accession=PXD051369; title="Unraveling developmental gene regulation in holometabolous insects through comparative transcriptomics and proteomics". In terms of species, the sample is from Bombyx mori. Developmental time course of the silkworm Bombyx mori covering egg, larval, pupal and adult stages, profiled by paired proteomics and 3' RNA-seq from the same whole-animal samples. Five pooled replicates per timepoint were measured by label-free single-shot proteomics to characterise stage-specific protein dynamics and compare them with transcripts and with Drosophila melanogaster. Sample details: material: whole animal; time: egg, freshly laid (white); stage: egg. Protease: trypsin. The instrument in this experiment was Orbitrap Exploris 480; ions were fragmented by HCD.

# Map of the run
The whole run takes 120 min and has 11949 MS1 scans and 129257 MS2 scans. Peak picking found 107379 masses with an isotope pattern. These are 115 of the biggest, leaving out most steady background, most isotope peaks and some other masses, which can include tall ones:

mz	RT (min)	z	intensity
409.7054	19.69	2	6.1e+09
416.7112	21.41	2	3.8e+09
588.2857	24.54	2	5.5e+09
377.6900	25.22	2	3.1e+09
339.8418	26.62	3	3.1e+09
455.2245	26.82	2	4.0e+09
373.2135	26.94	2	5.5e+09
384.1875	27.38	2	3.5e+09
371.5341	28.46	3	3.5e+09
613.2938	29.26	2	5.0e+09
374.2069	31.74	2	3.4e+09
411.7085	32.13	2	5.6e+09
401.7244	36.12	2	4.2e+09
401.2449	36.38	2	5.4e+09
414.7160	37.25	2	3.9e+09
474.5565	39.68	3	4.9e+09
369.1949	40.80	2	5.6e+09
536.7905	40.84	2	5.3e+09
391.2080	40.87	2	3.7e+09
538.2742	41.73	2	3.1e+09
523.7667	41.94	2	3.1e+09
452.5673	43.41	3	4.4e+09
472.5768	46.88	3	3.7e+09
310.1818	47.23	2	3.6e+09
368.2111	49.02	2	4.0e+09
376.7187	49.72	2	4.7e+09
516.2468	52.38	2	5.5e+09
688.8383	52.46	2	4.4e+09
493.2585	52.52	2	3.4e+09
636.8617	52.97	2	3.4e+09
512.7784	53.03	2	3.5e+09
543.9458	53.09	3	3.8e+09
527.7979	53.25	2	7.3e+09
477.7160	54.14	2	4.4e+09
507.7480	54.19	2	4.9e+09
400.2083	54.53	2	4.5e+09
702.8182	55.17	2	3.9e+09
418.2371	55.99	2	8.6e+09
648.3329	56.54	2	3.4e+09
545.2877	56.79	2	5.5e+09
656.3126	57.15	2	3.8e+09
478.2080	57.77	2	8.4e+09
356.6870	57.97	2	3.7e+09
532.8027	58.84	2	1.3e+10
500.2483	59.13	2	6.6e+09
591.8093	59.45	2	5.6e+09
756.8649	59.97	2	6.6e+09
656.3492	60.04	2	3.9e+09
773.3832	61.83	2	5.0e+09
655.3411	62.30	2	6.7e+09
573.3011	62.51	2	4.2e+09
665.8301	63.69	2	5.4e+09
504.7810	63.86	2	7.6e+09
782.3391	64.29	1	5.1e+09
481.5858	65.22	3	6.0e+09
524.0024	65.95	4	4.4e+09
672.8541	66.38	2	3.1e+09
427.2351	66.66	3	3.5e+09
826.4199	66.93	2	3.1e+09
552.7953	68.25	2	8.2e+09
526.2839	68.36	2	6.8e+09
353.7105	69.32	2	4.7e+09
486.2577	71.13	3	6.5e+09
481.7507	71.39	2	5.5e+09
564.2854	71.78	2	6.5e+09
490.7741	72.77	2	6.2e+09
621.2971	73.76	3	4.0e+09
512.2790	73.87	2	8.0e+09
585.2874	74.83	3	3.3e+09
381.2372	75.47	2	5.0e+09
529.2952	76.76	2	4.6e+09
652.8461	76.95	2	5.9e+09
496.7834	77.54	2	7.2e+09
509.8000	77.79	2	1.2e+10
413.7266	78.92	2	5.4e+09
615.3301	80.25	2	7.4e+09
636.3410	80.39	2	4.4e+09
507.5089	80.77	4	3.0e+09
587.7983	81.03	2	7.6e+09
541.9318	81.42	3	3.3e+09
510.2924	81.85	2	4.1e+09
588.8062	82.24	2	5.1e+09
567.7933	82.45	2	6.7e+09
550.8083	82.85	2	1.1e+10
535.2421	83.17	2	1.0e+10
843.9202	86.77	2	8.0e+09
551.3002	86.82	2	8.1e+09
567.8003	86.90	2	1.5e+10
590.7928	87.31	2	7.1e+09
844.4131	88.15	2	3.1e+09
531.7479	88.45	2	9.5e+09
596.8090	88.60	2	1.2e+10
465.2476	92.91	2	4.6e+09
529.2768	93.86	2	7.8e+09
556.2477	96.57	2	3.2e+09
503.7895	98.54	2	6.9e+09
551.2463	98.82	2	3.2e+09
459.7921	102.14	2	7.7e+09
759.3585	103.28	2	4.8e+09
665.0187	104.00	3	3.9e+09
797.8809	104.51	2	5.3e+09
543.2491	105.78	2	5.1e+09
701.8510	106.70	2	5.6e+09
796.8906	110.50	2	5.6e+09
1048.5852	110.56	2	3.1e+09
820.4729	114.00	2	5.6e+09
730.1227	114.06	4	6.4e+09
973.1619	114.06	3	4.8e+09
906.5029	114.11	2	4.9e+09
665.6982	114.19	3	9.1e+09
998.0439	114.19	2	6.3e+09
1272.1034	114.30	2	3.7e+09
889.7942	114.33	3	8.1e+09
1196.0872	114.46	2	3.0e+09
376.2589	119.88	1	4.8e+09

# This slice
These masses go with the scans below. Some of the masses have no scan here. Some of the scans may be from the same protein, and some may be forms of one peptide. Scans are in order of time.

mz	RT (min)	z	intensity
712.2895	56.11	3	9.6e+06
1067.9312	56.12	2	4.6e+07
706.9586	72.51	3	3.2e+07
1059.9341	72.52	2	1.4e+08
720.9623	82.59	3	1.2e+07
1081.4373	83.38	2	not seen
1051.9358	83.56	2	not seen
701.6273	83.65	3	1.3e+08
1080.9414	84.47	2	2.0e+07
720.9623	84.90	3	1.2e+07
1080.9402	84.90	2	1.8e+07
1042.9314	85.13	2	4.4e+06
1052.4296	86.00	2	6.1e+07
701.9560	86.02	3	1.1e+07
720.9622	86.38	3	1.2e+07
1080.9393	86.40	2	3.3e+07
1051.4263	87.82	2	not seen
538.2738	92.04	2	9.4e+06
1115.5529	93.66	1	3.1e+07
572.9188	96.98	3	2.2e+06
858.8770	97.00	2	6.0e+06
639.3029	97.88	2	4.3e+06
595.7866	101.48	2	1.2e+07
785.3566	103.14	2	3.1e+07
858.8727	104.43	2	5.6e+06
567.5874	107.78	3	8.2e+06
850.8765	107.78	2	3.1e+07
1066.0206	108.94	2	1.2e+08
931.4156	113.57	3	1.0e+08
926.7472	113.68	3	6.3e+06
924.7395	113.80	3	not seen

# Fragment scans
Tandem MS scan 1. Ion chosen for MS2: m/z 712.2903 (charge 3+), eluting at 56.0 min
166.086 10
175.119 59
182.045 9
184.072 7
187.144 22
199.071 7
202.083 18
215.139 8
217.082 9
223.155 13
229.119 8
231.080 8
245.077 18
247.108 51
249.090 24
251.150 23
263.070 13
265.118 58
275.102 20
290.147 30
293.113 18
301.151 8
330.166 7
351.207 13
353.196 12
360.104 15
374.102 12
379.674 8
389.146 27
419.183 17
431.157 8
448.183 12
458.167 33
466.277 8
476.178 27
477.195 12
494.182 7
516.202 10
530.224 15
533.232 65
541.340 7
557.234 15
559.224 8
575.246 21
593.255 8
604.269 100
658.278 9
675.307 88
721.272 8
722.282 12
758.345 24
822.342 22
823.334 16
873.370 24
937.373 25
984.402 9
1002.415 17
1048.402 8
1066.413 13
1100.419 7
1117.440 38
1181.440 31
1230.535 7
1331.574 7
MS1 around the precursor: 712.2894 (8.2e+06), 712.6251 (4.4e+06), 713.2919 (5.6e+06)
Assigned peaks: 175.119 (y1) | 184.072 (int. NS-H2O) | 187.144 (int. TL-CO) | 202.083 (int. NS) | 215.139 (int. TL) | 217.082 (int. DE-CO) | 229.119 (int. LD) | 231.080 (int. M(ox)T-H2O) | 245.077 (int. DE) | 249.090 (int. M(ox)T) | 263.070 (int. DM(ox)) | 265.118 (a2) | 275.102 (b2-H2O) | 290.147 (y2) | 293.113 (b2) | 301.151 (int. NSV) | 330.166 (int. TLD) | 360.104 (int. DED) | 389.146 (b3-H2O) | 476.178 (b4-H2O) | 516.202 (y4-NH3) | 533.232 (y4) | 575.246 (b5-H2O) | 593.255 (b5) | 604.269 (y5) | 658.278 (y6-NH3) | 675.307 (y6) | 722.282 (b6-H2O) | 758.345 (y7-CH4SO) | 822.342 (y7) | 823.334 (b7-H2O) | 873.370 (y8-CH4SO) | 937.373 (y8) | 1002.415 (y9-CH4SO) | 1048.402 (y9-H2O) | 1066.413 (y9) | 1117.440 (y10-CH4SO) | 1181.440 (y10) | 1331.574 (y12-CH4SO)
Sequence: EYNSVM(ox)TLDEDM(ox)AANEDR, almost certain
Source protein: Low molecular mass lipoprotein PBMHP-6 (P09334)

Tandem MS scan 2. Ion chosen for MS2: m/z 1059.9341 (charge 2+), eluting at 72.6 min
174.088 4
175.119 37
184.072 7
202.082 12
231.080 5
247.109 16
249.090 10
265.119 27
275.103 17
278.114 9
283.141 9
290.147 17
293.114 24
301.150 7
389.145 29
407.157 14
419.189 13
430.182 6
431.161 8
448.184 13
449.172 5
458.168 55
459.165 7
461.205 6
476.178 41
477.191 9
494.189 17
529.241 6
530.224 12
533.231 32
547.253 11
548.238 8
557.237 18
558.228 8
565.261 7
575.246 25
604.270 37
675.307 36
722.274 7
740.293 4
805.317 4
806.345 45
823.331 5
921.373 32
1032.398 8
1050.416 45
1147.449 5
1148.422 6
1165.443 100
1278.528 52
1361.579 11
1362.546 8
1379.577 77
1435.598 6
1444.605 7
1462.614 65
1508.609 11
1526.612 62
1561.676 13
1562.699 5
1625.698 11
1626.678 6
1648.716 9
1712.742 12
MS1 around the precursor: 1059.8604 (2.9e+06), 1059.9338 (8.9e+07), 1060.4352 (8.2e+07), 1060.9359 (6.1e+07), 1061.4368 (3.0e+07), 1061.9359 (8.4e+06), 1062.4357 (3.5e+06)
Relative to scan 1, this peptide measures about 16.00 Da lighter. Recurring here: scan 1's b2, y1, y2, y4, y5 and y6. Shifted by that mass: scan 1's y7 to 806.345, y8 to 921.373, y9 to 1050.416, y10 to 1165.443.
Assigned peaks: 174.088 (int. NS-CO) | 175.119 (y1) | 184.072 (int. NS-H2O) | 202.082 (int. NS) | 231.080 (int. M(ox)T-H2O) | 247.109 (int. VM(ox)) | 249.090 (int. M(ox)T) | 265.119 (a2) | 275.103 (b2-H2O) | 278.114 (int. YN) | 283.141 (int. NSV-H2O) | 290.147 (y2) | 293.114 (b2) | 301.150 (int. NSV) | 389.145 (b3-H2O) | 407.157 (b3) | 419.189 (y3) | 448.184 (int. NSVM(ox)) | 476.178 (b4-H2O) | 494.189 (b4) | 533.231 (y4) | 575.246 (b5-H2O) | 604.270 (y5) | 675.307 (y6) | 740.293 (b6) | 806.345 (y7) | 823.331 (b7-H2O) | 921.373 (y8) | 1032.398 (y9-H2O) | 1050.416 (y9) | 1148.422 (y10-NH3) | 1165.443 (y10) | 1278.528 (y11) | 1362.546 (y12-NH3) | 1379.577 (y12) | 1462.614 (y13-CH4SO) | 1508.609 (y13-H2O) | 1526.612 (y13) | 1561.676 (y14-CH4SO) | 1648.716 (y15-CH4SO)
Sequence: EYNSVM(ox)TLDEDMAANEDR, almost certain
Source protein: Low molecular mass lipoprotein PBMHP-6 (P09334)

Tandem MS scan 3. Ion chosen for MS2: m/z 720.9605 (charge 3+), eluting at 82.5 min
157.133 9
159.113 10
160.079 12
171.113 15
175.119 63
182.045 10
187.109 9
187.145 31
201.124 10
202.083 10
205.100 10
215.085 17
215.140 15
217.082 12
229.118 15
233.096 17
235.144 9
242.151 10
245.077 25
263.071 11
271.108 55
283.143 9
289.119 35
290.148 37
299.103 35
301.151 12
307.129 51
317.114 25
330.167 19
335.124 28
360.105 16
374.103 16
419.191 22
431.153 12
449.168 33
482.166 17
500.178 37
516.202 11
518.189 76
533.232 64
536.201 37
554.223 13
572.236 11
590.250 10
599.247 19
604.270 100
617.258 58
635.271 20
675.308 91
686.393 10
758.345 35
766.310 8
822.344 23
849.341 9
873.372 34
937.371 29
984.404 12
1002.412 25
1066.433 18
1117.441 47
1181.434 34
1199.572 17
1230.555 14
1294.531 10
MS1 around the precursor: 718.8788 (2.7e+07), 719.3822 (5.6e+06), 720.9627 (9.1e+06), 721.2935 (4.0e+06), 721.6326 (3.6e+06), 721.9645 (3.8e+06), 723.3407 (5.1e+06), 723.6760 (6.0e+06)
Against scan 1, the neutral mass is about 26.01 Da heavier. Recurring here: that scan's y1, y2, y4, y5, y6, y7, y8 and y10.
Assigned peaks: 159.113 (int. SV-CO) | 175.119 (y1) | 187.109 (int. SV) | 187.145 (int. TL-CO) | 201.124 (int. LD-CO) | 202.083 (int. NS) | 205.100 (int. MT-CO) | 215.085 (int. MT-H2O) | 215.140 (int. TL) | 217.082 (int. DE-CO) | 229.118 (int. LD) | 233.096 (int. MT) | 245.077 (int. DE) | 263.071 (int. DM(ox)) | 283.143 (int. NSV-H2O) | 290.148 (y2) | 301.151 (int. NSV) | 307.129 (a2) | 317.114 (b2-H2O) | 330.167 (int. TLD) | 335.124 (b2) | 360.105 (int. DED) | 419.191 (y3) | 431.153 (b3-H2O) | 449.168 (b3) | 516.202 (y4-NH3) | 518.189 (b4-H2O) | 533.232 (y4) | 536.201 (b4) | 604.270 (y5) | 617.258 (b5-H2O) | 635.271 (b5) | 675.308 (y6) | 758.345 (y7-CH4SO) | 766.310 (b6) | 822.344 (y7) | 849.341 (b7-H2O) | 873.372 (y8-CH4SO) | 937.371 (y8) | 1002.412 (y9-CH4SO) | 1117.441 (y10-CH4SO) | 1181.434 (y10) | 1294.531 (y11)
Sequence: (ac)-EYNSVMTLDEDM(ox)AANEDR, highly likely
Source protein: Low molecular mass lipoprotein PBMHP-6 (P09334)

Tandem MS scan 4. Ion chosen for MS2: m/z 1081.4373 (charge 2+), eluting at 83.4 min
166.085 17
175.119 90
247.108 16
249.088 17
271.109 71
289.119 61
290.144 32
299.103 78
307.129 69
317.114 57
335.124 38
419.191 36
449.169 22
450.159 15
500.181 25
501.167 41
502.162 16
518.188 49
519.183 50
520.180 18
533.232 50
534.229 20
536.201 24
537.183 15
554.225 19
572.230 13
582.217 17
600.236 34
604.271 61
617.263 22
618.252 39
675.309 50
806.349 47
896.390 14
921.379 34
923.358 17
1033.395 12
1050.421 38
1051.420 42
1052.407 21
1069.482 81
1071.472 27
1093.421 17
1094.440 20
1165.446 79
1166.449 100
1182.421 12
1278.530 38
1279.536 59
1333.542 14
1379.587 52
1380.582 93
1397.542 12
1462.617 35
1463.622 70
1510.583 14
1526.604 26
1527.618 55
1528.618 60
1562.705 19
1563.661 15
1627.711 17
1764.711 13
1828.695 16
Compared with scan 1, this peptide measures about 27.01 Da heavier. Recurring here: that scan's y1, y2, y4, y5 and y6.
Assigned peaks: 175.119 (y1) | 290.144 (y2) | 419.191 (y3) | 450.159 (b3) | 519.183 (b4-H2O) | 533.232 (y4) | 604.271 (y5) | 618.252 (b5-H2O) | 675.309 (y6) | 806.349 (y7) | 921.379 (y8) | 1033.395 (y9-NH3) | 1050.421 (y9) | 1051.420 (y9+i) | 1094.440 (b9-H2O) | 1165.446 (y10) | 1166.449 (y10+i) | 1278.530 (y11) | 1279.536 (y11+i) | 1379.587 (y12) | 1462.617 (y13-CH4SO) | 1526.604 (y13)
Sequence: (carb)-EYNSVM(ox)TLDEDMAANEDR, more likely than not
Source protein: Low molecular mass lipoprotein PBMHP-6 (P09334), if the peptide is right

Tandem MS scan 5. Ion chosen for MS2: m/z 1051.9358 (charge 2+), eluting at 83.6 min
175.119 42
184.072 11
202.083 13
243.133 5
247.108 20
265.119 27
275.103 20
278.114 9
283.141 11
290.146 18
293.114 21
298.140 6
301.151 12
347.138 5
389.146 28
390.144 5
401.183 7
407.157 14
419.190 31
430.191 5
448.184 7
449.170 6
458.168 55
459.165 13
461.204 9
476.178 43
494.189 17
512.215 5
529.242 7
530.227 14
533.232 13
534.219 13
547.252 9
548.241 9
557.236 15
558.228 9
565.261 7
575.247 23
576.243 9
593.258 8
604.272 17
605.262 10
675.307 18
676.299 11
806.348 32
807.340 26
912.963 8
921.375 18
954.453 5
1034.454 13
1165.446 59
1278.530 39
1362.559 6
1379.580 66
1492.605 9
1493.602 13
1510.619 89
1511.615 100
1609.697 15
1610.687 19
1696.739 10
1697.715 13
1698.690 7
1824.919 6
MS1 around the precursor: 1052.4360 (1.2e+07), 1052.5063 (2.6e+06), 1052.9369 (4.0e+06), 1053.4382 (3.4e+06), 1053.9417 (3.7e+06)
Compared with scan 2, this peptide measures about 16.00 Da lighter. Shared peaks include that scan's y4, y5, y6, y7, y8, y10, y11 and y12. Moved by the same mass: scan 2's y13 to 1510.619.
Assigned peaks: 175.119 (y1) | 184.072 (int. NS-H2O) | 202.083 (int. NS) | 265.119 (a2) | 275.103 (b2-H2O) | 278.114 (int. YN) | 283.141 (int. NSV-H2O) | 290.146 (y2) | 293.114 (b2) | 301.151 (int. NSV) | 389.146 (b3-H2O) | 401.183 (y3-H2O) | 407.157 (b3) | 419.190 (y3) | 461.204 (int. MTLD) | 476.178 (b4-H2O) | 494.189 (b4) | 533.232 (y4) | 565.261 (a5) | 575.247 (b5-H2O) | 593.258 (b5) | 604.272 (y5) | 675.307 (y6) | 806.348 (y7) | 807.340 (b7-H2O) | 921.375 (y8) | 1165.446 (y10) | 1278.530 (y11) | 1362.559 (y12-NH3) | 1379.580 (y12) | 1492.605 (y13-H2O) | 1493.602 (y13-NH3) | 1510.619 (y13) | 1511.615 (y13+i) | 1609.697 (y14) | 1610.687 (y14+i)
Sequence: EYNSVMTLDEDMAANEDR, almost certain
Source protein: Low molecular mass lipoprotein PBMHP-6 (P09334)

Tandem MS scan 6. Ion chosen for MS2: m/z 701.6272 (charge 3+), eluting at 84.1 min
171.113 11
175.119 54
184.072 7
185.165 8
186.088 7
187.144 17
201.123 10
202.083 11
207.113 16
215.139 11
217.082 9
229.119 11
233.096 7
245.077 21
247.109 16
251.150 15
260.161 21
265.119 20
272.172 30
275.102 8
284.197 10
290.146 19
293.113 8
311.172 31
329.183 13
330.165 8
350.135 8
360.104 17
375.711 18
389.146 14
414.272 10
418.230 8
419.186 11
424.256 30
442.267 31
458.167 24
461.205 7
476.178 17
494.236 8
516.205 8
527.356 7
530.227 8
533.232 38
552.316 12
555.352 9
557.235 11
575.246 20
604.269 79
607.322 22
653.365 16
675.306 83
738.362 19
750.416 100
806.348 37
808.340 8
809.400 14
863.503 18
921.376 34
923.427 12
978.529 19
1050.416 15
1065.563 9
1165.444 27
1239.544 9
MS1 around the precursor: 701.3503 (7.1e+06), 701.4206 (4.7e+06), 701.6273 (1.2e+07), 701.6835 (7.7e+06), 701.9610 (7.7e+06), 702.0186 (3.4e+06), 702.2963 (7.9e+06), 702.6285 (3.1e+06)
Same neutral mass as scan 5, at another charge. The peaks in common include scan 5's y2, y3, y4, y5, y6, y7, y8 and y10.
Assigned peaks: 175.119 (y1) | 265.119 (a2) | 275.102 (b2-H2O) | 290.146 (y2) | 293.113 (b2) | 330.165 (int. TLD) | 360.104 (int. DED) | 389.146 (b3-H2O) | 419.186 (y3) | 461.205 (int. MTLD) | 476.178 (b4-H2O) | 516.205 (y4-NH3) | 533.232 (y4) | 575.246 (b5-H2O) | 604.269 (y5) | 675.306 (y6) | 806.348 (y7) | 921.376 (y8) | 1050.416 (y9) | 1165.444 (y10)
Sequence: EYNSVMTLDEDMAANEDR, almost certain
Source protein: Low molecular mass lipoprotein PBMHP-6 (P09334)
Probable co-eluting peptide: LHENLMANNSDLPTYLTR (3+, m/z 701.35): 251.150 (b2) | 494.236 (b4) | 552.316 (y4) | 607.322 (b5) | 653.365 (y5) | 738.362 (b6) | 750.416 (y6) | 809.400 (b7) | 863.503 (y7) | 978.529 (y8) | 1065.563 (y9) | 1239.544 (b11)

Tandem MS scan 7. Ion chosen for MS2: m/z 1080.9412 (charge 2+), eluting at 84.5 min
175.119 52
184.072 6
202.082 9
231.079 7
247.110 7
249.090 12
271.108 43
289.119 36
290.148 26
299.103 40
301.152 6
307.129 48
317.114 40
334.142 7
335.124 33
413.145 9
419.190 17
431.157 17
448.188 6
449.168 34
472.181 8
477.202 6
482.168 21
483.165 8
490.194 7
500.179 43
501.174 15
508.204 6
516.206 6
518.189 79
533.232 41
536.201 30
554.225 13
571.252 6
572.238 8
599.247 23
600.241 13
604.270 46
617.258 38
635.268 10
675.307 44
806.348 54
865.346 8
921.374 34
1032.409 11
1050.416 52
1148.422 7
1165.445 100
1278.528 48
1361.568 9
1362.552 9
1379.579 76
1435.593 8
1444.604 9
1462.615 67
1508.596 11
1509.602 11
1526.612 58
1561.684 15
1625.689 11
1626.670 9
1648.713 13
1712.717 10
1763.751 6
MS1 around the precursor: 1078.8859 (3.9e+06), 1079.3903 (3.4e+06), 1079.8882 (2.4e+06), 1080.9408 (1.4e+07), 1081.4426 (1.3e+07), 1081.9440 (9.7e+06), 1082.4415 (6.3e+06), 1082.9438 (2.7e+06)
The same neutral mass as scan 3, in a different charge state, but 2 min later. A modification may sit on another residue here, which would move the fragments between the two sites. Recurring here: scan 3's b4, b5, y1, y2, y3, y4, y5 and y6.
Assigned peaks: 175.119 (y1) | 184.072 (int. NS-H2O) | 202.082 (int. NS) | 231.079 (int. M(ox)T-H2O) | 247.110 (int. VM(ox)) | 249.090 (int. M(ox)T) | 290.148 (y2) | 301.152 (int. NSV) | 307.129 (a2) | 317.114 (b2-H2O) | 334.142 (int. SVM(ox)) | 335.124 (b2) | 419.190 (y3) | 431.157 (b3-H2O) | 448.188 (int. NSVM(ox)) | 449.168 (b3) | 477.202 (int. M(ox)TLD) | 508.204 (a4) | 516.206 (y4-NH3) | 518.189 (b4-H2O) | 533.232 (y4) | 536.201 (b4) | 604.270 (y5) | 617.258 (b5-H2O) | 635.268 (b5) | 675.307 (y6) | 806.348 (y7) | 865.346 (b7-H2O) | 921.374 (y8) | 1032.409 (y9-H2O) | 1050.416 (y9) | 1148.422 (y10-NH3) | 1165.445 (y10) | 1278.528 (y11) | 1361.568 (y12-H2O) | 1362.552 (y12-NH3) | 1379.579 (y12) | 1462.615 (y13-CH4SO) | 1508.596 (y13-H2O) | 1509.602 (y13-H2O+i) | 1526.612 (y13) | 1561.684 (y14-CH4SO) | 1625.689 (y14) | 1648.713 (y15-CH4SO) | 1712.717 (y15)
Sequence: (ac)-EYNSVM(ox)TLDEDMAANEDR, more likely than not
Source protein: Low molecular mass lipoprotein PBMHP-6 (P09334), if the peptide is right

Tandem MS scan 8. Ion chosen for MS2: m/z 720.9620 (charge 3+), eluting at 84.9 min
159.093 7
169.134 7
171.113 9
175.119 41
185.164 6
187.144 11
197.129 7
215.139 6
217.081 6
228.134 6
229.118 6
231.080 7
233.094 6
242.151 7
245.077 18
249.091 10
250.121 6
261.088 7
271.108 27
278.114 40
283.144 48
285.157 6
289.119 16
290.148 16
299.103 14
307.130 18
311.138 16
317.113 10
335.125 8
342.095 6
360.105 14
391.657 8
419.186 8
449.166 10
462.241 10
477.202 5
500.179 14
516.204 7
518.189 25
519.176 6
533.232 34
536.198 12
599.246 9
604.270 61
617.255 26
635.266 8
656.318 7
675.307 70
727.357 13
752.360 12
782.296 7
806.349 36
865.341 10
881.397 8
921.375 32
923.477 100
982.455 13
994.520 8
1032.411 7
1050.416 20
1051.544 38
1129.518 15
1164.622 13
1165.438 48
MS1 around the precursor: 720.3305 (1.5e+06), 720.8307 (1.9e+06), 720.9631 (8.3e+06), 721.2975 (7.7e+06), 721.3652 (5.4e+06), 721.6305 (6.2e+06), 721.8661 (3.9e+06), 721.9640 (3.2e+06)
Same precursor as scan 3, but 2 min later. A modification may sit on another residue here, which would move the fragments between the two sites. Shared peaks include scan 3's b4, b5, y1, y2, y3, y4, y5 and y6.
Assigned peaks: 175.119 (y1) | 187.144 (int. TL-CO) | 197.129 (int. TL-H2O) | 215.139 (int. TL) | 217.081 (int. DE-CO) | 229.118 (int. LD) | 231.080 (int. M(ox)T-H2O) | 245.077 (int. DE) | 249.091 (int. M(ox)T) | 250.121 (int. YN-CO) | 278.114 (int. YN) | 290.148 (y2) | 307.130 (a2) | 317.113 (b2-H2O) | 335.125 (b2) | 342.095 (int. DED-H2O) | 360.105 (int. DED) | 419.186 (y3) | 449.166 (b3) | 477.202 (int. M(ox)TLD) | 516.204 (y4-NH3) | 518.189 (b4-H2O) | 519.176 (b4-NH3) | 533.232 (y4) | 536.198 (b4) | 604.270 (y5) | 617.255 (b5-H2O) | 635.266 (b5) | 675.307 (y6) | 782.296 (b6) | 806.349 (y7) | 865.341 (b7-H2O) | 921.375 (y8) | 1032.411 (y9-H2O) | 1050.416 (y9) | 1165.438 (y10)
Sequence: (ac)-EYNSVM(ox)TLDEDMAANEDR, highly likely
Source protein: Low molecular mass lipoprotein PBMHP-6 (P09334)

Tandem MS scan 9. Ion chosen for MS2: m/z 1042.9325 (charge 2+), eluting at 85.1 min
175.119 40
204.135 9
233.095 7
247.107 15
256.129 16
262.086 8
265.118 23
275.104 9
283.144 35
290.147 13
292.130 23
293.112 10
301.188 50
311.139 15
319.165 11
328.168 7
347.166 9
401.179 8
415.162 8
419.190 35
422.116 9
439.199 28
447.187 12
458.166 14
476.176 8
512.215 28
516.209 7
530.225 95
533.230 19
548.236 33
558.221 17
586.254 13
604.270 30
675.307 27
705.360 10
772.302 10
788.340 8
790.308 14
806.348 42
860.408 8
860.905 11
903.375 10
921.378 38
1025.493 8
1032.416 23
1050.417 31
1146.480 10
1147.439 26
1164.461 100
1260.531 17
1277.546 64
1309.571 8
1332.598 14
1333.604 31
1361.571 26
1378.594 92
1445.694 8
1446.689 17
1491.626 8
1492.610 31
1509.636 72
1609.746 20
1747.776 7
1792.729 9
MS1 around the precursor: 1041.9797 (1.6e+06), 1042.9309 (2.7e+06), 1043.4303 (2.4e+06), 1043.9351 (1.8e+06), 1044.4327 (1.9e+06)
Compared with scan 5, the neutral mass is about 18.01 Da lighter. Shared peaks include that scan's y1, y2, y3, y4, y5, y6, y7 and y8. Shifted by that mass: scan 5's y10 to 1147.439, y11 to 1260.531, y12 to 1361.571, y13 to 1492.610.
Assigned peaks: 175.119 (y1) | 265.118 (a2) | 275.104 (b2-H2O) | 290.147 (y2) | 293.112 (b2) | 401.179 (y3-H2O) | 419.190 (y3) | 476.176 (b4-H2O) | 516.209 (y4-NH3) | 533.230 (y4) | 586.254 (y5-H2O) | 604.270 (y5) | 675.307 (y6) | 788.340 (y7-H2O) | 806.348 (y7) | 903.375 (y8-H2O) | 921.378 (y8) | 1032.416 (y9-H2O) | 1050.417 (y9) | 1146.480 (b10-H2O) | 1147.439 (y10) | 1260.531 (y11) | 1361.571 (y12) | 1492.610 (y13)
Sequence: EYNSVMTLD(-h2o)EDMAANEDR, highly likely; alternatively EYNSVMTLDE(-h2o)DMAANEDR, less likely
Localization is not certain.
Source protein: Low molecular mass lipoprotein PBMHP-6 (P09334)

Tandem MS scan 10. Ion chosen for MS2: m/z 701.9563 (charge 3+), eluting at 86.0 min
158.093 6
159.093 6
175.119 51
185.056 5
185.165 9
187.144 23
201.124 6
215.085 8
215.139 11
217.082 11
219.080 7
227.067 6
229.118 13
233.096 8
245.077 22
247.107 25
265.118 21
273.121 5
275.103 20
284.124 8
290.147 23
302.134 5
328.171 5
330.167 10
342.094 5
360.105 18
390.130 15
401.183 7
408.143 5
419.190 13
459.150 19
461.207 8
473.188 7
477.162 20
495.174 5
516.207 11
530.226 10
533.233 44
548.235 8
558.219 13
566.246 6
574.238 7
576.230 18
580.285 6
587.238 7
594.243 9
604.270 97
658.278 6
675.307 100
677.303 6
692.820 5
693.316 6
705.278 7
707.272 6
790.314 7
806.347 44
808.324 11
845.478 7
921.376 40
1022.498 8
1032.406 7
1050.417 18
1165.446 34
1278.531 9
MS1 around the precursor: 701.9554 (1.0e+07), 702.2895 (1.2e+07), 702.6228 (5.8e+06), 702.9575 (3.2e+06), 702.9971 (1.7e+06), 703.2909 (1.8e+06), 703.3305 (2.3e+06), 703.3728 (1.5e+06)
Relative to scan 6, this peptide measures about 0.99 Da heavier. The peaks in common include that scan's y3, y4, y5, y6, y7, y8, y9 and y10.
Assigned peaks: 158.093 (y1-NH3) | 175.119 (y1) | 187.144 (int. TL-CO) | 201.124 (int. LD-CO) | 215.085 (int. MT-H2O) | 215.139 (int. TL) | 217.082 (int. DE-CO) | 227.067 (int. DE-H2O) | 229.118 (int. LD) | 233.096 (int. MT) | 245.077 (int. DE) | 265.118 (a2) | 273.121 (y2-NH3) | 275.103 (b2-H2O) | 284.124 (int. N(deam)SV-H2O) | 290.147 (y2) | 302.134 (int. N(deam)SV) | 330.167 (int. TLD) | 342.094 (int. DED-H2O) | 360.105 (int. DED) | 390.130 (b3-H2O) | 401.183 (y3-H2O) | 408.143 (b3) | 419.190 (y3) | 461.207 (int. MTLD) | 473.188 (int. LDED) | 477.162 (b4-H2O) | 495.174 (b4) | 516.207 (y4-NH3) | 533.233 (y4) | 566.246 (a5) | 576.230 (b5-H2O) | 587.238 (y5-NH3) | 594.243 (b5) | 604.270 (y5) | 658.278 (y6-NH3) | 675.307 (y6) | 707.272 (b6-H2O) | 806.347 (y7) | 808.324 (b7-H2O) | 921.376 (y8) | 1032.406 (y9-H2O) | 1050.417 (y9) | 1165.446 (y10) | 1278.531 (y11)
Sequence: EYN(deam)SVMTLDEDMAANEDR, almost certain
Source protein: Low molecular mass lipoprotein PBMHP-6 (P09334)

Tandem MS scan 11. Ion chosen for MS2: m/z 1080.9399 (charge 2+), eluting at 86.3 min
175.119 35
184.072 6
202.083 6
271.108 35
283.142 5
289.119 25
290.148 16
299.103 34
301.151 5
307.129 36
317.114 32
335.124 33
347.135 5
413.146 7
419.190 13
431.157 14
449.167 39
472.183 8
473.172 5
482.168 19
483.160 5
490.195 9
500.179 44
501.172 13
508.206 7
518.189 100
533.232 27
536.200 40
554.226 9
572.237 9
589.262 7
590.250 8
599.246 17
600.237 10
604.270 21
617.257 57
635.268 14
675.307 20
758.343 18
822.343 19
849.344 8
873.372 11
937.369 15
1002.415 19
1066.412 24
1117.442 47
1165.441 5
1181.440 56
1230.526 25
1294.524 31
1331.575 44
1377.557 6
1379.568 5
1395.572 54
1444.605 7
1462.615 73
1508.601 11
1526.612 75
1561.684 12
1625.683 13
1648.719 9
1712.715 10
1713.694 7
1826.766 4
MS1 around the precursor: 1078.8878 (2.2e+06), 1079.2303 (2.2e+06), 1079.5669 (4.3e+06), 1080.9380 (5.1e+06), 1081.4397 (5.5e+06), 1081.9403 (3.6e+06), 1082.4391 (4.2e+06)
Same neutral mass as scan 8, in a different charge state. A modification may sit on another residue here, which would move the fragments between the two sites. The peaks in common include that scan's b4, b5, y1, y2, y3, y4, y5 and y6.
Assigned peaks: 175.119 (y1) | 184.072 (int. NS-H2O) | 202.083 (int. NS) | 283.142 (int. NSV-H2O) | 290.148 (y2) | 301.151 (int. NSV) | 307.129 (a2) | 317.114 (b2-H2O) | 335.124 (b2) | 419.190 (y3) | 431.157 (b3-H2O) | 449.167 (b3) | 508.206 (a4) | 518.189 (b4-H2O) | 533.232 (y4) | 536.200 (b4) | 604.270 (y5) | 617.257 (b5-H2O) | 635.268 (b5) | 675.307 (y6) | 758.343 (y7-CH4SO) | 822.343 (y7) | 849.344 (b7-H2O) | 873.372 (y8-CH4SO) | 937.369 (y8) | 1002.415 (y9-CH4SO) | 1066.412 (y9) | 1117.442 (y10-CH4SO) | 1181.440 (y10) | 1230.526 (y11-CH4SO) | 1294.524 (y11) | 1331.575 (y12-CH4SO) | 1377.557 (y12-H2O) | 1395.572 (y12) | 1462.615 (y13-CH4SO) | 1508.601 (y13-H2O) | 1526.612 (y13) | 1561.684 (y14-CH4SO) | 1625.683 (y14) | 1648.719 (y15-CH4SO) | 1712.715 (y15) | 1826.766 (y16)
Sequence: (ac)-EYNSVMTLDEDM(ox)AANEDR, highly likely
Source protein: Low molecular mass lipoprotein PBMHP-6 (P09334)

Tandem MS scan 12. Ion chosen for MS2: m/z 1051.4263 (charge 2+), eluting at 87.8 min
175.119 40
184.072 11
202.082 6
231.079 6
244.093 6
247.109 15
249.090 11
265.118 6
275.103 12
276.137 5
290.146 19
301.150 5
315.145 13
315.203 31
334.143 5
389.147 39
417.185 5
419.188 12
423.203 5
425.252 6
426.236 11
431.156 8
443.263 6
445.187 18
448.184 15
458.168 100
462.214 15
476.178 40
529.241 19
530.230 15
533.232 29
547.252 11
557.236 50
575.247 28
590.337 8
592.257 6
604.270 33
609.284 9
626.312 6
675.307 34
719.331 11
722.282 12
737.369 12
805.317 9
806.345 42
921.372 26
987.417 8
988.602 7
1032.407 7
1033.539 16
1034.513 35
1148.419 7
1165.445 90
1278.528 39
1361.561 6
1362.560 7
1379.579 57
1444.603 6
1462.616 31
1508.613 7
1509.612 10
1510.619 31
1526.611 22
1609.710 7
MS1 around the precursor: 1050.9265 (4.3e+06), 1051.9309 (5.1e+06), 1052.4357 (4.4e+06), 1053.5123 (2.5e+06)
Assigned peaks: none made
Sequence: unidentified

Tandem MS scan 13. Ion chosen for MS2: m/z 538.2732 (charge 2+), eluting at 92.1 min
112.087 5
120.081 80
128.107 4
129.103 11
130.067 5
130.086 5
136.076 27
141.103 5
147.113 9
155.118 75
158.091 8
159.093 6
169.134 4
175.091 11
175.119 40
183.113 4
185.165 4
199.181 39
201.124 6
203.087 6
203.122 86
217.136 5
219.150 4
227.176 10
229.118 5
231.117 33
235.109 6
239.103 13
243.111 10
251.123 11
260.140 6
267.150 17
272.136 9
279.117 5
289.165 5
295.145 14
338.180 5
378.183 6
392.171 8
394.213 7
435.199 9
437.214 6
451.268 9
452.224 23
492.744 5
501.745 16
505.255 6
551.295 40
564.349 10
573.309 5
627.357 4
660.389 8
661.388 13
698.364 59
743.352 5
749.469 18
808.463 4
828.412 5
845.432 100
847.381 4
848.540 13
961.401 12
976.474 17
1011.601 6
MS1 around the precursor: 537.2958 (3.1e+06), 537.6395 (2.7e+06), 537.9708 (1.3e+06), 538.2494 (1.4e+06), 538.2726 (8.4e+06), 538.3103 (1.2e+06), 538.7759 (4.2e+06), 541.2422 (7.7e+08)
Assigned peaks: 112.087 (imm(R-NH3)) | 120.081 (imm(F)) | 136.076 (imm(Y)) | 158.091 (y1-NH3) | 175.119 (y1) | 203.122 (a2) | 231.117 (b2) | 251.123 (int. MF-CO) | 267.150 (int. FF-CO) | 272.136 (y2-NH3) | 279.117 (int. MF) | 289.165 (y2) | 295.145 (int. FF) | 378.183 (b3) | 394.213 (int. FFV) | 435.199 (y3-NH3) | 452.224 (y3) | 551.295 (y4) | 698.364 (y5) | 828.412 (y6-NH3) | 845.432 (y6) | 976.474 (y7)
Sequence: VMFFVYNR, almost certain
Source protein: Low molecular mass lipoprotein PBMHP-6 (P09334)

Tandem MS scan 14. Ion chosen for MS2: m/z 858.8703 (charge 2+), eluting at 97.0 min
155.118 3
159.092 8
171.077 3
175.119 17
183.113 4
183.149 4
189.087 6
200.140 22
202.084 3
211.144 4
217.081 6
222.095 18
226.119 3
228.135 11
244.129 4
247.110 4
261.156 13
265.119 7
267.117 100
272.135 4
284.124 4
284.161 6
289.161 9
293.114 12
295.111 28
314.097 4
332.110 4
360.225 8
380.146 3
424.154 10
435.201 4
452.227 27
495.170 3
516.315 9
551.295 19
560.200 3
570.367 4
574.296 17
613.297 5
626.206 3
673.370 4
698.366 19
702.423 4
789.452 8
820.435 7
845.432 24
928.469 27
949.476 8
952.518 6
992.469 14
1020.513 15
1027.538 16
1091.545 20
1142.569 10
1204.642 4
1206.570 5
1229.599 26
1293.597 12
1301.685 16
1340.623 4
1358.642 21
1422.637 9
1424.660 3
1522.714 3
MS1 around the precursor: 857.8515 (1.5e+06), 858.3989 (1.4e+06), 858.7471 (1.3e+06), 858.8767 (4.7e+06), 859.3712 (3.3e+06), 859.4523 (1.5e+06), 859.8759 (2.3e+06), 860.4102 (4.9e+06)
Compared with scan 13, the neutral mass is about 641.19 Da heavier. Shared peaks include scan 13's y1, y2, y3, y4, y5 and y6.
Assigned peaks: 175.119 (y1) | 189.087 (int. ES-CO) | 217.081 (int. ES) | 247.110 (int. VM(ox)) | 265.119 (int. YE-CO) | 267.117 (a2) | 272.135 (y2-NH3) | 289.161 (y2) | 293.114 (int. YE) | 295.111 (b2) | 314.097 (int. ESD-H2O) | 332.110 (int. ESD) | 380.146 (int. YES) | 424.154 (b3) | 435.201 (y3-NH3) | 452.227 (y3) | 495.170 (int. YESD) | 551.295 (y4) | 698.366 (y5) | 845.432 (y6) | 928.469 (y7-CH4SO) | 992.469 (y7) | 1027.538 (y8-CH4SO) | 1091.545 (y8) | 1142.569 (y9-CH4SO) | 1206.570 (y9) | 1229.599 (y10-CH4SO) | 1293.597 (y10) | 1358.642 (y11-CH4SO) | 1422.637 (y11)
Sequence: MYESDVM(ox)FFVYNR, almost certain
Source protein: Low molecular mass lipoprotein PBMHP-6 (P09334)

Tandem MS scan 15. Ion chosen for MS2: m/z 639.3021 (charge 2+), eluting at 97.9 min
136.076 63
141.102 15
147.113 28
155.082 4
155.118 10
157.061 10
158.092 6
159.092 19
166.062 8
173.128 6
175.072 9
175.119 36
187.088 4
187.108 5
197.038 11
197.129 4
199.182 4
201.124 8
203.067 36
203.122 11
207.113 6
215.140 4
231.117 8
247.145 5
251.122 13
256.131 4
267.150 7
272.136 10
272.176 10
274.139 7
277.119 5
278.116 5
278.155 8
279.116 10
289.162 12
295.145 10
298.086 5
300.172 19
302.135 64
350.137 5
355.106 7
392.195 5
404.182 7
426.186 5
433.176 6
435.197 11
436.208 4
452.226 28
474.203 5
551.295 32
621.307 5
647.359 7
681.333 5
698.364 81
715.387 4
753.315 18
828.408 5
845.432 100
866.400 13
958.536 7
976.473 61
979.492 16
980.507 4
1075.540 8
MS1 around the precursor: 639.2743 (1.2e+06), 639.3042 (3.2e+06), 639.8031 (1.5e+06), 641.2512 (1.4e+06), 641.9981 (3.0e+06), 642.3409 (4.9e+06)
Relative to scan 13, the neutral mass is about 202.06 Da heavier. The peaks in common include scan 13's y1, y2, y3, y4, y5, y6 and y7. Shifted by that mass: scan 13's b2 to 433.176 (b4 here).
Assigned peaks: 136.076 (imm(Y)) | 158.092 (y1-NH3) | 175.072 (a2) | 175.119 (y1) | 203.067 (b2) | 203.122 (int. VM-CO) | 231.117 (int. VM) | 247.145 (int. FV) | 251.122 (int. MF-CO) | 267.150 (int. FF-CO) | 272.136 (y2-NH3) | 274.139 (a3) | 278.116 (int. YN) | 279.116 (int. MF) | 289.162 (y2) | 295.145 (int. FF) | 302.135 (b3) | 426.186 (int. MFF) | 433.176 (b4) | 435.197 (y3-NH3) | 452.226 (y3) | 551.295 (y4) | 681.333 (y5-NH3) | 698.364 (y5) | 828.408 (y6-NH3) | 845.432 (y6) | 976.473 (y7) | 1075.540 (y8)
Sequence: SDVMFFVYNR, almost certain
Source protein: Low molecular mass lipoprotein PBMHP-6 (P09334)

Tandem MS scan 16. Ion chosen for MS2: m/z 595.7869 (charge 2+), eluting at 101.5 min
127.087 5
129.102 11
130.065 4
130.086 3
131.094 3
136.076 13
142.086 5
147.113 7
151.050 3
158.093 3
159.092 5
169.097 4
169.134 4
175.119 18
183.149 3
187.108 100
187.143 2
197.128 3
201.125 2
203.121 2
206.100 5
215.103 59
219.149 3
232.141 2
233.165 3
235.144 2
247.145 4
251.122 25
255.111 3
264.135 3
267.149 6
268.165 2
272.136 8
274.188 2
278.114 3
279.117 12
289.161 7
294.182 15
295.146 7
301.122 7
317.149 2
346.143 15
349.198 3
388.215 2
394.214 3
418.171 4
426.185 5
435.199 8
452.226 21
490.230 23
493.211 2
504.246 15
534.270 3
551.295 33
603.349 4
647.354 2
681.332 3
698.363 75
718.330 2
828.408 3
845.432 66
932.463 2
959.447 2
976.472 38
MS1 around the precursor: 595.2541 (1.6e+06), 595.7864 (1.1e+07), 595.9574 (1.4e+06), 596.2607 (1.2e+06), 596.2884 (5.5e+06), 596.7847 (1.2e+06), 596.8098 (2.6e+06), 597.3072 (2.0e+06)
Against scan 15, this peptide measures about 87.03 Da lighter. Recurring here: that scan's y1, y2, y3, y4, y5, y6 and y7. Shifted by that mass: that scan's b3 to 215.103 (b2 here), b4 to 346.143 (b3 here).
Assigned peaks: 136.076 (imm(Y)) | 158.093 (y1-NH3) | 175.119 (y1) | 187.108 (a2) | 215.103 (b2) | 219.149 (int. FV-CO) | 247.145 (int. FV) | 251.122 (int. MF-CO) | 267.149 (int. FF-CO) | 272.136 (y2-NH3) | 278.114 (int. YN) | 279.117 (int. MF) | 289.161 (y2) | 295.146 (int. FF) | 346.143 (b3) | 394.214 (int. FFV) | 426.185 (int. MFF) | 435.199 (y3-NH3) | 452.226 (y3) | 493.211 (b4) | 534.270 (y4-NH3) | 551.295 (y4) | 681.332 (y5-NH3) | 698.363 (y5) | 828.408 (y6-NH3) | 845.432 (y6) | 959.447 (y7-NH3) | 976.472 (y7)
Sequence: DVMFFVYNR, almost certain
Source protein: Low molecular mass lipoprotein PBMHP-6 (P09334)

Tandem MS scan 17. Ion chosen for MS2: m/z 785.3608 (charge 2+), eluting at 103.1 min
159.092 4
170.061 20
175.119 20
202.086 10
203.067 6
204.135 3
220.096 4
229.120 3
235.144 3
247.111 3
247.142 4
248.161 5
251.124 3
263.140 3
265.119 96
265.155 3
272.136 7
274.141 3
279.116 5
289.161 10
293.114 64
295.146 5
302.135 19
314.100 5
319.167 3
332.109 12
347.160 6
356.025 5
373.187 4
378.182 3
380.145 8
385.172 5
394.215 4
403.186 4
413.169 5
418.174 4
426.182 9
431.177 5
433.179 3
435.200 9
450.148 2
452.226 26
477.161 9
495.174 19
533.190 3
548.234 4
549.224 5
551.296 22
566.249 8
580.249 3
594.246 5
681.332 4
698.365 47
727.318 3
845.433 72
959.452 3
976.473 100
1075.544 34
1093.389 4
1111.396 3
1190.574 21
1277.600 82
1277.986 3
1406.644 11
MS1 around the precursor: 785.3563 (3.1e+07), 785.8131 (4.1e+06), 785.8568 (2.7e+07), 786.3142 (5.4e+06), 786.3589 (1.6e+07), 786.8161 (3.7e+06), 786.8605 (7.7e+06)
Relative to scan 15, this peptide measures about 292.12 Da heavier. Shared peaks include scan 15's y1, y2, y3, y4, y5, y6, y7 and y8. Moved by the same mass: scan 15's b2 to 495.174 (b4 here), b3 to 594.246 (b5 here).
Assigned peaks: 175.119 (y1) | 203.067 (int. SD) | 235.144 (int. VY-CO) | 247.142 (int. FV) | 251.124 (int. MF-CO) | 263.140 (int. VY) | 265.119 (a2) | 272.136 (y2-NH3) | 279.116 (int. MF) | 289.161 (y2) | 293.114 (b2) | 295.146 (int. FF) | 302.135 (int. SDV) | 314.100 (int. ESD-H2O) | 332.109 (int. ESD) | 380.145 (b3) | 394.215 (int. FFV) | 426.182 (int. MFF) | 431.177 (int. ESDV) | 433.179 (int. SDVM) | 435.200 (y3-NH3) | 452.226 (y3) | 477.161 (b4-H2O) | 495.174 (b4) | 551.296 (y4) | 566.249 (a5) | 594.246 (b5) | 681.332 (y5-NH3) | 698.365 (y5) | 845.433 (y6) | 959.452 (y7-NH3) | 976.473 (y7) | 1075.544 (y8) | 1190.574 (y9) | 1277.600 (y10) | 1406.644 (y11)
Sequence: YESDVMFFVYNR, highly likely
Source protein: Low molecular mass lipoprotein PBMHP-6 (P09334)

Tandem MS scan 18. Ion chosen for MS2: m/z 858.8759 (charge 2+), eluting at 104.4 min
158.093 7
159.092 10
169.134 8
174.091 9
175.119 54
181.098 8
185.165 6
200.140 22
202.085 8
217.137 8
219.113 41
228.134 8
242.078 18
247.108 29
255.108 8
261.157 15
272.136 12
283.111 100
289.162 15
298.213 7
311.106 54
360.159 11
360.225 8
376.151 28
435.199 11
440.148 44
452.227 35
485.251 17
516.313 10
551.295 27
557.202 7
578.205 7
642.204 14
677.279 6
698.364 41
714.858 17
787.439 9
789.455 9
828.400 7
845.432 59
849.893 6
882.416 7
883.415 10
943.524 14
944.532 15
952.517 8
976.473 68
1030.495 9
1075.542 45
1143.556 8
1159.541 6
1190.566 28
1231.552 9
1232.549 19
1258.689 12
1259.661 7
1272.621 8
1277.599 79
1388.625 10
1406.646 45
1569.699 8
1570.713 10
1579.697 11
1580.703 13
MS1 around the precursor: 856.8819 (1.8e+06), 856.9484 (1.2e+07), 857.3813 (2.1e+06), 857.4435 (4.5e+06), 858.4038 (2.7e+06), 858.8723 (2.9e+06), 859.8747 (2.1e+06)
The same precursor as scan 14, but 7 min later. A modification may sit on another residue here, which would move the fragments between the two sites. Shared peaks include that scan's y1, y2, y3, y4, y5 and y6.
Assigned peaks: 158.093 (y1-NH3) | 175.119 (y1) | 247.108 (b2-CH4SO) | 272.136 (y2-NH3) | 283.111 (a2) | 289.162 (y2) | 311.106 (b2) | 376.151 (b3-CH4SO) | 435.199 (y3-NH3) | 440.148 (b3) | 452.227 (y3) | 551.295 (y4) | 642.204 (b5) | 677.279 (b6-CH4SO) | 698.364 (y5) | 828.400 (y6-NH3) | 845.432 (y6) | 976.473 (y7) | 1075.542 (y8) | 1190.566 (y9) | 1277.599 (y10) | 1388.625 (y11-H2O) | 1406.646 (y11) | 1569.699 (y12) | 1570.713 (y12+i)
Sequence: M(ox)YESDVMFFVYNR, almost certain
Source protein: Low molecular mass lipoprotein PBMHP-6 (P09334)

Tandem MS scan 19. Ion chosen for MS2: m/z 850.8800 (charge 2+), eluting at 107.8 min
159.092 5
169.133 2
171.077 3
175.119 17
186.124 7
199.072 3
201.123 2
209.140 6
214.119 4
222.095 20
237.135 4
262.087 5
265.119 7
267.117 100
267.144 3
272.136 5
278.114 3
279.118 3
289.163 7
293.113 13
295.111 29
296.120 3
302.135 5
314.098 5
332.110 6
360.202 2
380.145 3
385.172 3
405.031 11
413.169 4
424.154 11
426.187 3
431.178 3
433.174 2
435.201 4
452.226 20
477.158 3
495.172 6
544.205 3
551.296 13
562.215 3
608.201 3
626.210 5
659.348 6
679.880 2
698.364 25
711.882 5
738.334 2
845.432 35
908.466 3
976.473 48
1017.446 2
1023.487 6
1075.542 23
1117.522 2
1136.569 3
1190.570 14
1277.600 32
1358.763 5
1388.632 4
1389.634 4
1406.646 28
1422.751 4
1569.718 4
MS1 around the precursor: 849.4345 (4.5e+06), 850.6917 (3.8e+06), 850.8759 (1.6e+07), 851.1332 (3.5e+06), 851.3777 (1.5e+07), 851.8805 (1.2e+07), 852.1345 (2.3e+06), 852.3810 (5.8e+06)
Against scan 14, this peptide measures about 15.98 Da lighter. Recurring here: scan 14's b2, b3, y1, y2, y3, y4, y5 and y6. Moved by the same mass: scan 14's y7 to 976.473, y8 to 1075.542, y9 to 1190.570, y10 to 1277.600, y11 to 1406.646.
Assigned peaks: 175.119 (y1) | 265.119 (int. YE-CO) | 267.117 (a2) | 272.136 (y2-NH3) | 278.114 (int. YN) | 279.118 (int. MF) | 289.163 (y2) | 293.113 (int. YE) | 295.111 (b2) | 302.135 (int. SDV) | 314.098 (int. ESD-H2O) | 332.110 (int. ESD) | 380.145 (int. YES) | 424.154 (b3) | 426.187 (int. MFF) | 431.178 (int. ESDV) | 433.174 (int. SDVM) | 435.201 (y3-NH3) | 452.226 (y3) | 495.172 (int. YESD) | 551.296 (y4) | 608.201 (b5-H2O) | 626.210 (b5) | 698.364 (y5) | 845.432 (y6) | 976.473 (y7) | 1075.542 (y8) | 1190.570 (y9) | 1277.600 (y10) | 1388.632 (y11-H2O) | 1389.634 (y11-H2O+i) | 1406.646 (y11) | 1569.718 (y12)
Sequence: MYESDVMFFVYNR, almost certain
Source protein: Low molecular mass lipoprotein PBMHP-6 (P09334)

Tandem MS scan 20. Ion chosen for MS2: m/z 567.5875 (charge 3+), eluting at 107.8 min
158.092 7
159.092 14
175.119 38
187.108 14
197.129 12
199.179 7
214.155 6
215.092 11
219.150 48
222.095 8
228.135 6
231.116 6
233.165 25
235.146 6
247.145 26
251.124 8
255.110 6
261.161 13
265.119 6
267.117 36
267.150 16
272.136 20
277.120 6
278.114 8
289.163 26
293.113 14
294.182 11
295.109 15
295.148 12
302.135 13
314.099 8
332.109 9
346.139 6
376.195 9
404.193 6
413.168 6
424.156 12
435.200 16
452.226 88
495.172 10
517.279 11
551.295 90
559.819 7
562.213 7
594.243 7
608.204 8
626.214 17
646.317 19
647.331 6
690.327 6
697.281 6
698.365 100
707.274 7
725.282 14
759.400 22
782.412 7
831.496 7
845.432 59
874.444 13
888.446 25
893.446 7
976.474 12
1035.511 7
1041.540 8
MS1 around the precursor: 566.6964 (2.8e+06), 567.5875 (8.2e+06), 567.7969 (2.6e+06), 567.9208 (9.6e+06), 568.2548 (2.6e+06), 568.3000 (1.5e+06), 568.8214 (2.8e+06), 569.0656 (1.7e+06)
The same neutral mass as scan 19, in a different charge state and at about the same time. The peaks in common include scan 19's b5, y1, y2, y3, y4, y5, y6 and y7.
Assigned peaks: 158.092 (y1-NH3) | 175.119 (y1) | 219.150 (int. FV-CO) | 231.116 (int. VM) | 247.145 (int. FV) | 265.119 (int. YE-CO) | 267.117 (a2) | 272.136 (y2-NH3) | 278.114 (int. YN) | 289.163 (y2) | 293.113 (int. YE) | 295.109 (b2) | 302.135 (int. SDV) | 314.099 (int. ESD-H2O) | 332.109 (int. ESD) | 424.156 (b3) | 435.200 (y3-NH3) | 452.226 (y3) | 495.172 (int. YESD) | 551.295 (y4) | 608.204 (b5-H2O) | 626.214 (b5) | 698.365 (y5) | 707.274 (b6-H2O) | 725.282 (b6) | 845.432 (y6) | 976.474 (y7)
Sequence: MYESDVMFFVYNR, almost certain
Source protein: Low molecular mass lipoprotein PBMHP-6 (P09334)

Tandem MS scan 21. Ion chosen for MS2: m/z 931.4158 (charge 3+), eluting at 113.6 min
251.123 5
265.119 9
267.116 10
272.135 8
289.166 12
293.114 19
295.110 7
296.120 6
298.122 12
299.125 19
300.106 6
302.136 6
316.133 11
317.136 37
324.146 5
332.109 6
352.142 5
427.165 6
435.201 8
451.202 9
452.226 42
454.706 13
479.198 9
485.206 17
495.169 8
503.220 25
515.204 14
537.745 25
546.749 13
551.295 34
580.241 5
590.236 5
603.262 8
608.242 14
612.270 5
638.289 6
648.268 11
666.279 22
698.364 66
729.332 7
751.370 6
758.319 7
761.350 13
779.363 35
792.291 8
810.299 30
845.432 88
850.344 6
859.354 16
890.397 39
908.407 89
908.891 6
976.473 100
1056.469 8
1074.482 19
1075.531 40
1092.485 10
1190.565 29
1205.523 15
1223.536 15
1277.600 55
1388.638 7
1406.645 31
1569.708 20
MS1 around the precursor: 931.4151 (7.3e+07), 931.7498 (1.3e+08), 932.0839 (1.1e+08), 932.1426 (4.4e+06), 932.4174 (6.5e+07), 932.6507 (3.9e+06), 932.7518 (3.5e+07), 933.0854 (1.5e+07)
Against scan 19, this peptide measures about 1091.48 Da heavier. Recurring here: that scan's y4, y5, y6, y7, y9, y10, y11 and y12.
Assigned peaks: 265.119 (int. YE-CO) | 267.116 (int. MY-CO) | 272.135 (y2-NH3) | 289.166 (y2) | 293.114 (int. YE) | 295.110 (int. MY) | 298.122 (int. PSM-H2O) | 299.125 (b2-H2O) | 302.136 (int. SDV) | 316.133 (int. PSM) | 317.136 (b2) | 324.146 (int. HW) | 332.109 (int. ESD) | 435.201 (y3-NH3) | 452.226 (y3) | 454.706 (b6²⁺) | 479.198 (int. PSMY) | 485.206 (b3-H2O) | 503.220 (b3) | 537.745 (b8-H2O²⁺) | 546.749 (b8²⁺) | 551.295 (y4) | 603.262 (b9-H2O²⁺) | 608.242 (int. PSMYE) | 612.270 (b9²⁺) | 638.289 (a4) | 648.268 (b4-H2O) | 666.279 (b4) | 698.364 (y5) | 751.370 (a5) | 758.319 (b11²⁺) | 761.350 (b5-H2O) | 779.363 (b5) | 845.432 (y6) | 850.344 (b13-H2O²⁺) | 859.354 (b13²⁺) | 890.397 (b6-H2O) | 908.407 (b6) | 908.891 (b14²⁺) | 976.473 (y7) | 1074.482 (b8-H2O) | 1092.485 (b8) | 1190.565 (y9) | 1205.523 (b9-H2O) | 1223.536 (b9) | 1277.600 (y10) | 1388.638 (y11-H2O) | 1406.645 (y11) | 1569.708 (y12)
Sequence: (ac)-HHWYLEPSMYESDVMFFVYNR, more likely than not
Source protein: Low molecular mass lipoprotein PBMHP-6 (P09334), if the peptide is right

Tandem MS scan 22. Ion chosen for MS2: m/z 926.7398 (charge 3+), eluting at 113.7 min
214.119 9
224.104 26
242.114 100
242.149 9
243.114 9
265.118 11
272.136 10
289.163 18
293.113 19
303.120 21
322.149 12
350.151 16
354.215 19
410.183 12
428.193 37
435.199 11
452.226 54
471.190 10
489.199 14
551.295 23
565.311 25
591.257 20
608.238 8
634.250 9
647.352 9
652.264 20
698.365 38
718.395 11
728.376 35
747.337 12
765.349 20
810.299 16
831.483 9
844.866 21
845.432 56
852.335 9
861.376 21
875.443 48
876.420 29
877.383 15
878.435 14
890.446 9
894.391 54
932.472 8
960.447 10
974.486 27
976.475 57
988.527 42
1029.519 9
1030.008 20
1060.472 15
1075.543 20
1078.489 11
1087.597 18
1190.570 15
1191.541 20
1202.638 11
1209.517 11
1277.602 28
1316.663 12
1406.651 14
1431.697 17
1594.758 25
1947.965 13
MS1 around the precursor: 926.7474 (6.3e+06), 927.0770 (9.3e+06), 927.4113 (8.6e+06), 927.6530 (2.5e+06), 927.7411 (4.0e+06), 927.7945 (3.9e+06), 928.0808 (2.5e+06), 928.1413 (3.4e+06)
Relative to scan 19, this peptide measures about 1077.45 Da heavier. Recurring here: that scan's y4, y5, y6, y7, y8, y9, y10 and y11.
Assigned peaks: 265.118 (int. YE-CO) | 272.136 (y2-NH3) | 289.163 (y2) | 293.113 (int. YE) | 303.120 (b2) | 350.151 (int. WY) | 435.199 (y3-NH3) | 452.226 (y3) | 471.190 (b3-H2O) | 489.199 (b3) | 551.295 (y4) | 608.238 (int. PSMYE) | 634.250 (b4-H2O) | 652.264 (b4) | 698.365 (y5) | 747.337 (b5-H2O) | 765.349 (b5) | 845.432 (y6) | 894.391 (b6) | 976.475 (y7) | 1060.472 (b8-H2O) | 1075.543 (y8) | 1190.570 (y9) | 1209.517 (b9) | 1277.602 (y10) | 1406.651 (y11)
Sequence: (fo)-HHWYLEPSMYESDVMFFVYNR, more likely than not
Source protein: Low molecular mass lipoprotein PBMHP-6 (P09334), if the peptide is right

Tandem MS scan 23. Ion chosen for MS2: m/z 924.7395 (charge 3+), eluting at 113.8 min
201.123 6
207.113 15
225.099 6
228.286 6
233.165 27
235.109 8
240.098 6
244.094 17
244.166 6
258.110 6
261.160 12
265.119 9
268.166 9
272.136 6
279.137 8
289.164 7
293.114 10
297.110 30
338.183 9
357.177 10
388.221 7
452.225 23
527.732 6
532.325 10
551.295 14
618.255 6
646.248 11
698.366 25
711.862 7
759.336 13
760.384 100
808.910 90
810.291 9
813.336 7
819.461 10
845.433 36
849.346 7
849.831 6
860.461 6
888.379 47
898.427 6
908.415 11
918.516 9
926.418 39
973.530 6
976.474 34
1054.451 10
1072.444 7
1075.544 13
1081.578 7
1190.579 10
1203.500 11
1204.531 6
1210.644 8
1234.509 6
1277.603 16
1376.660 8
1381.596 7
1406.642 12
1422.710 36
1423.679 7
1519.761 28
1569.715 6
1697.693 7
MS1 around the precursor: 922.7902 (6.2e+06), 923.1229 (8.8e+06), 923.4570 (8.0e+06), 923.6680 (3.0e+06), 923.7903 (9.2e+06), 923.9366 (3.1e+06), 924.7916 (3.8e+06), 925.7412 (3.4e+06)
Assigned peaks: none made
Sequence: no reliable match

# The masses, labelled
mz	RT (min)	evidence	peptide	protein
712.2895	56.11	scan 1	EYNSVM(ox)TLDEDM(ox)AANEDR	Low molecular mass lipoprotein PBMHP-6 (P09334)
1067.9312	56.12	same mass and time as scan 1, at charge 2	EYNSVM(ox)TLDEDM(ox)AANEDR	Low molecular mass lipoprotein PBMHP-6 (P09334)
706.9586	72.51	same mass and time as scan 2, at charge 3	EYNSVM(ox)TLDEDMAANEDR	Low molecular mass lipoprotein PBMHP-6 (P09334)
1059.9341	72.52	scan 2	EYNSVM(ox)TLDEDMAANEDR	Low molecular mass lipoprotein PBMHP-6 (P09334)
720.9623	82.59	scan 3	(ac)-EYNSVMTLDEDM(ox)AANEDR	Low molecular mass lipoprotein PBMHP-6 (P09334)
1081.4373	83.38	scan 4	(carb)-EYNSVM(ox)TLDEDMAANEDR (uncertain)	Low molecular mass lipoprotein PBMHP-6 (P09334), if the peptide is right
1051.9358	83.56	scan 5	EYNSVMTLDEDMAANEDR	Low molecular mass lipoprotein PBMHP-6 (P09334)
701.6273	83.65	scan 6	EYNSVMTLDEDMAANEDR	Low molecular mass lipoprotein PBMHP-6 (P09334)
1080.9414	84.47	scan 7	(ac)-EYNSVM(ox)TLDEDMAANEDR (uncertain)	Low molecular mass lipoprotein PBMHP-6 (P09334), if the peptide is right
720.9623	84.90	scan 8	(ac)-EYNSVM(ox)TLDEDMAANEDR	Low molecular mass lipoprotein PBMHP-6 (P09334)
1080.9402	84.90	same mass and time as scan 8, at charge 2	(ac)-EYNSVM(ox)TLDEDMAANEDR	Low molecular mass lipoprotein PBMHP-6 (P09334)
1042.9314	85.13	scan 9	EYNSVMTLD(-h2o)EDMAANEDR (site uncertain)	Low molecular mass lipoprotein PBMHP-6 (P09334)
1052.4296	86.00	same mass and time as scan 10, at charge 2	EYN(deam)SVMTLDEDMAANEDR	Low molecular mass lipoprotein PBMHP-6 (P09334)
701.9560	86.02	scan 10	EYN(deam)SVMTLDEDMAANEDR	Low molecular mass lipoprotein PBMHP-6 (P09334)
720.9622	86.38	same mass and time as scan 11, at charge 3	(ac)-EYNSVMTLDEDM(ox)AANEDR	Low molecular mass lipoprotein PBMHP-6 (P09334)
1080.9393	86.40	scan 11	(ac)-EYNSVMTLDEDM(ox)AANEDR	Low molecular mass lipoprotein PBMHP-6 (P09334)
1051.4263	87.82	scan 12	unassigned	-
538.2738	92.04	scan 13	VMFFVYNR	Low molecular mass lipoprotein PBMHP-6 (P09334)
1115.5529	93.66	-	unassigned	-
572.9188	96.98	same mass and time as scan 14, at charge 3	MYESDVM(ox)FFVYNR	Low molecular mass lipoprotein PBMHP-6 (P09334)
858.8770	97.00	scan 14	MYESDVM(ox)FFVYNR	Low molecular mass lipoprotein PBMHP-6 (P09334)
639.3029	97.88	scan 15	SDVMFFVYNR	Low molecular mass lipoprotein PBMHP-6 (P09334)
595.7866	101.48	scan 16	DVMFFVYNR	Low molecular mass lipoprotein PBMHP-6 (P09334)
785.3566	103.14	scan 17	YESDVMFFVYNR	Low molecular mass lipoprotein PBMHP-6 (P09334)
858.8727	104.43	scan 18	M(ox)YESDVMFFVYNR	Low molecular mass lipoprotein PBMHP-6 (P09334)
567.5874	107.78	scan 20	MYESDVMFFVYNR	Low molecular mass lipoprotein PBMHP-6 (P09334)
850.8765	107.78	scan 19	MYESDVMFFVYNR	Low molecular mass lipoprotein PBMHP-6 (P09334)
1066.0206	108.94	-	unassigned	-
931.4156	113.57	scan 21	(ac)-HHWYLEPSMYESDVMFFVYNR (uncertain)	Low molecular mass lipoprotein PBMHP-6 (P09334), if the peptide is right
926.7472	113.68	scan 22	(fo)-HHWYLEPSMYESDVMFFVYNR (uncertain)	Low molecular mass lipoprotein PBMHP-6 (P09334), if the peptide is right
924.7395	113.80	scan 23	unassigned	-

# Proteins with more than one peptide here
- Scans 1, 2, 3, 5, 6, 8, 9, 10, 11, 13, 14, 15, 16, 17, 18, 19 and 20: 6 peptides of Low molecular mass lipoprotein PBMHP-6 (P09334). These scans cover residues 203-233 of its 256 residues. Scans 4, 7, 21 and 22 may belong here too.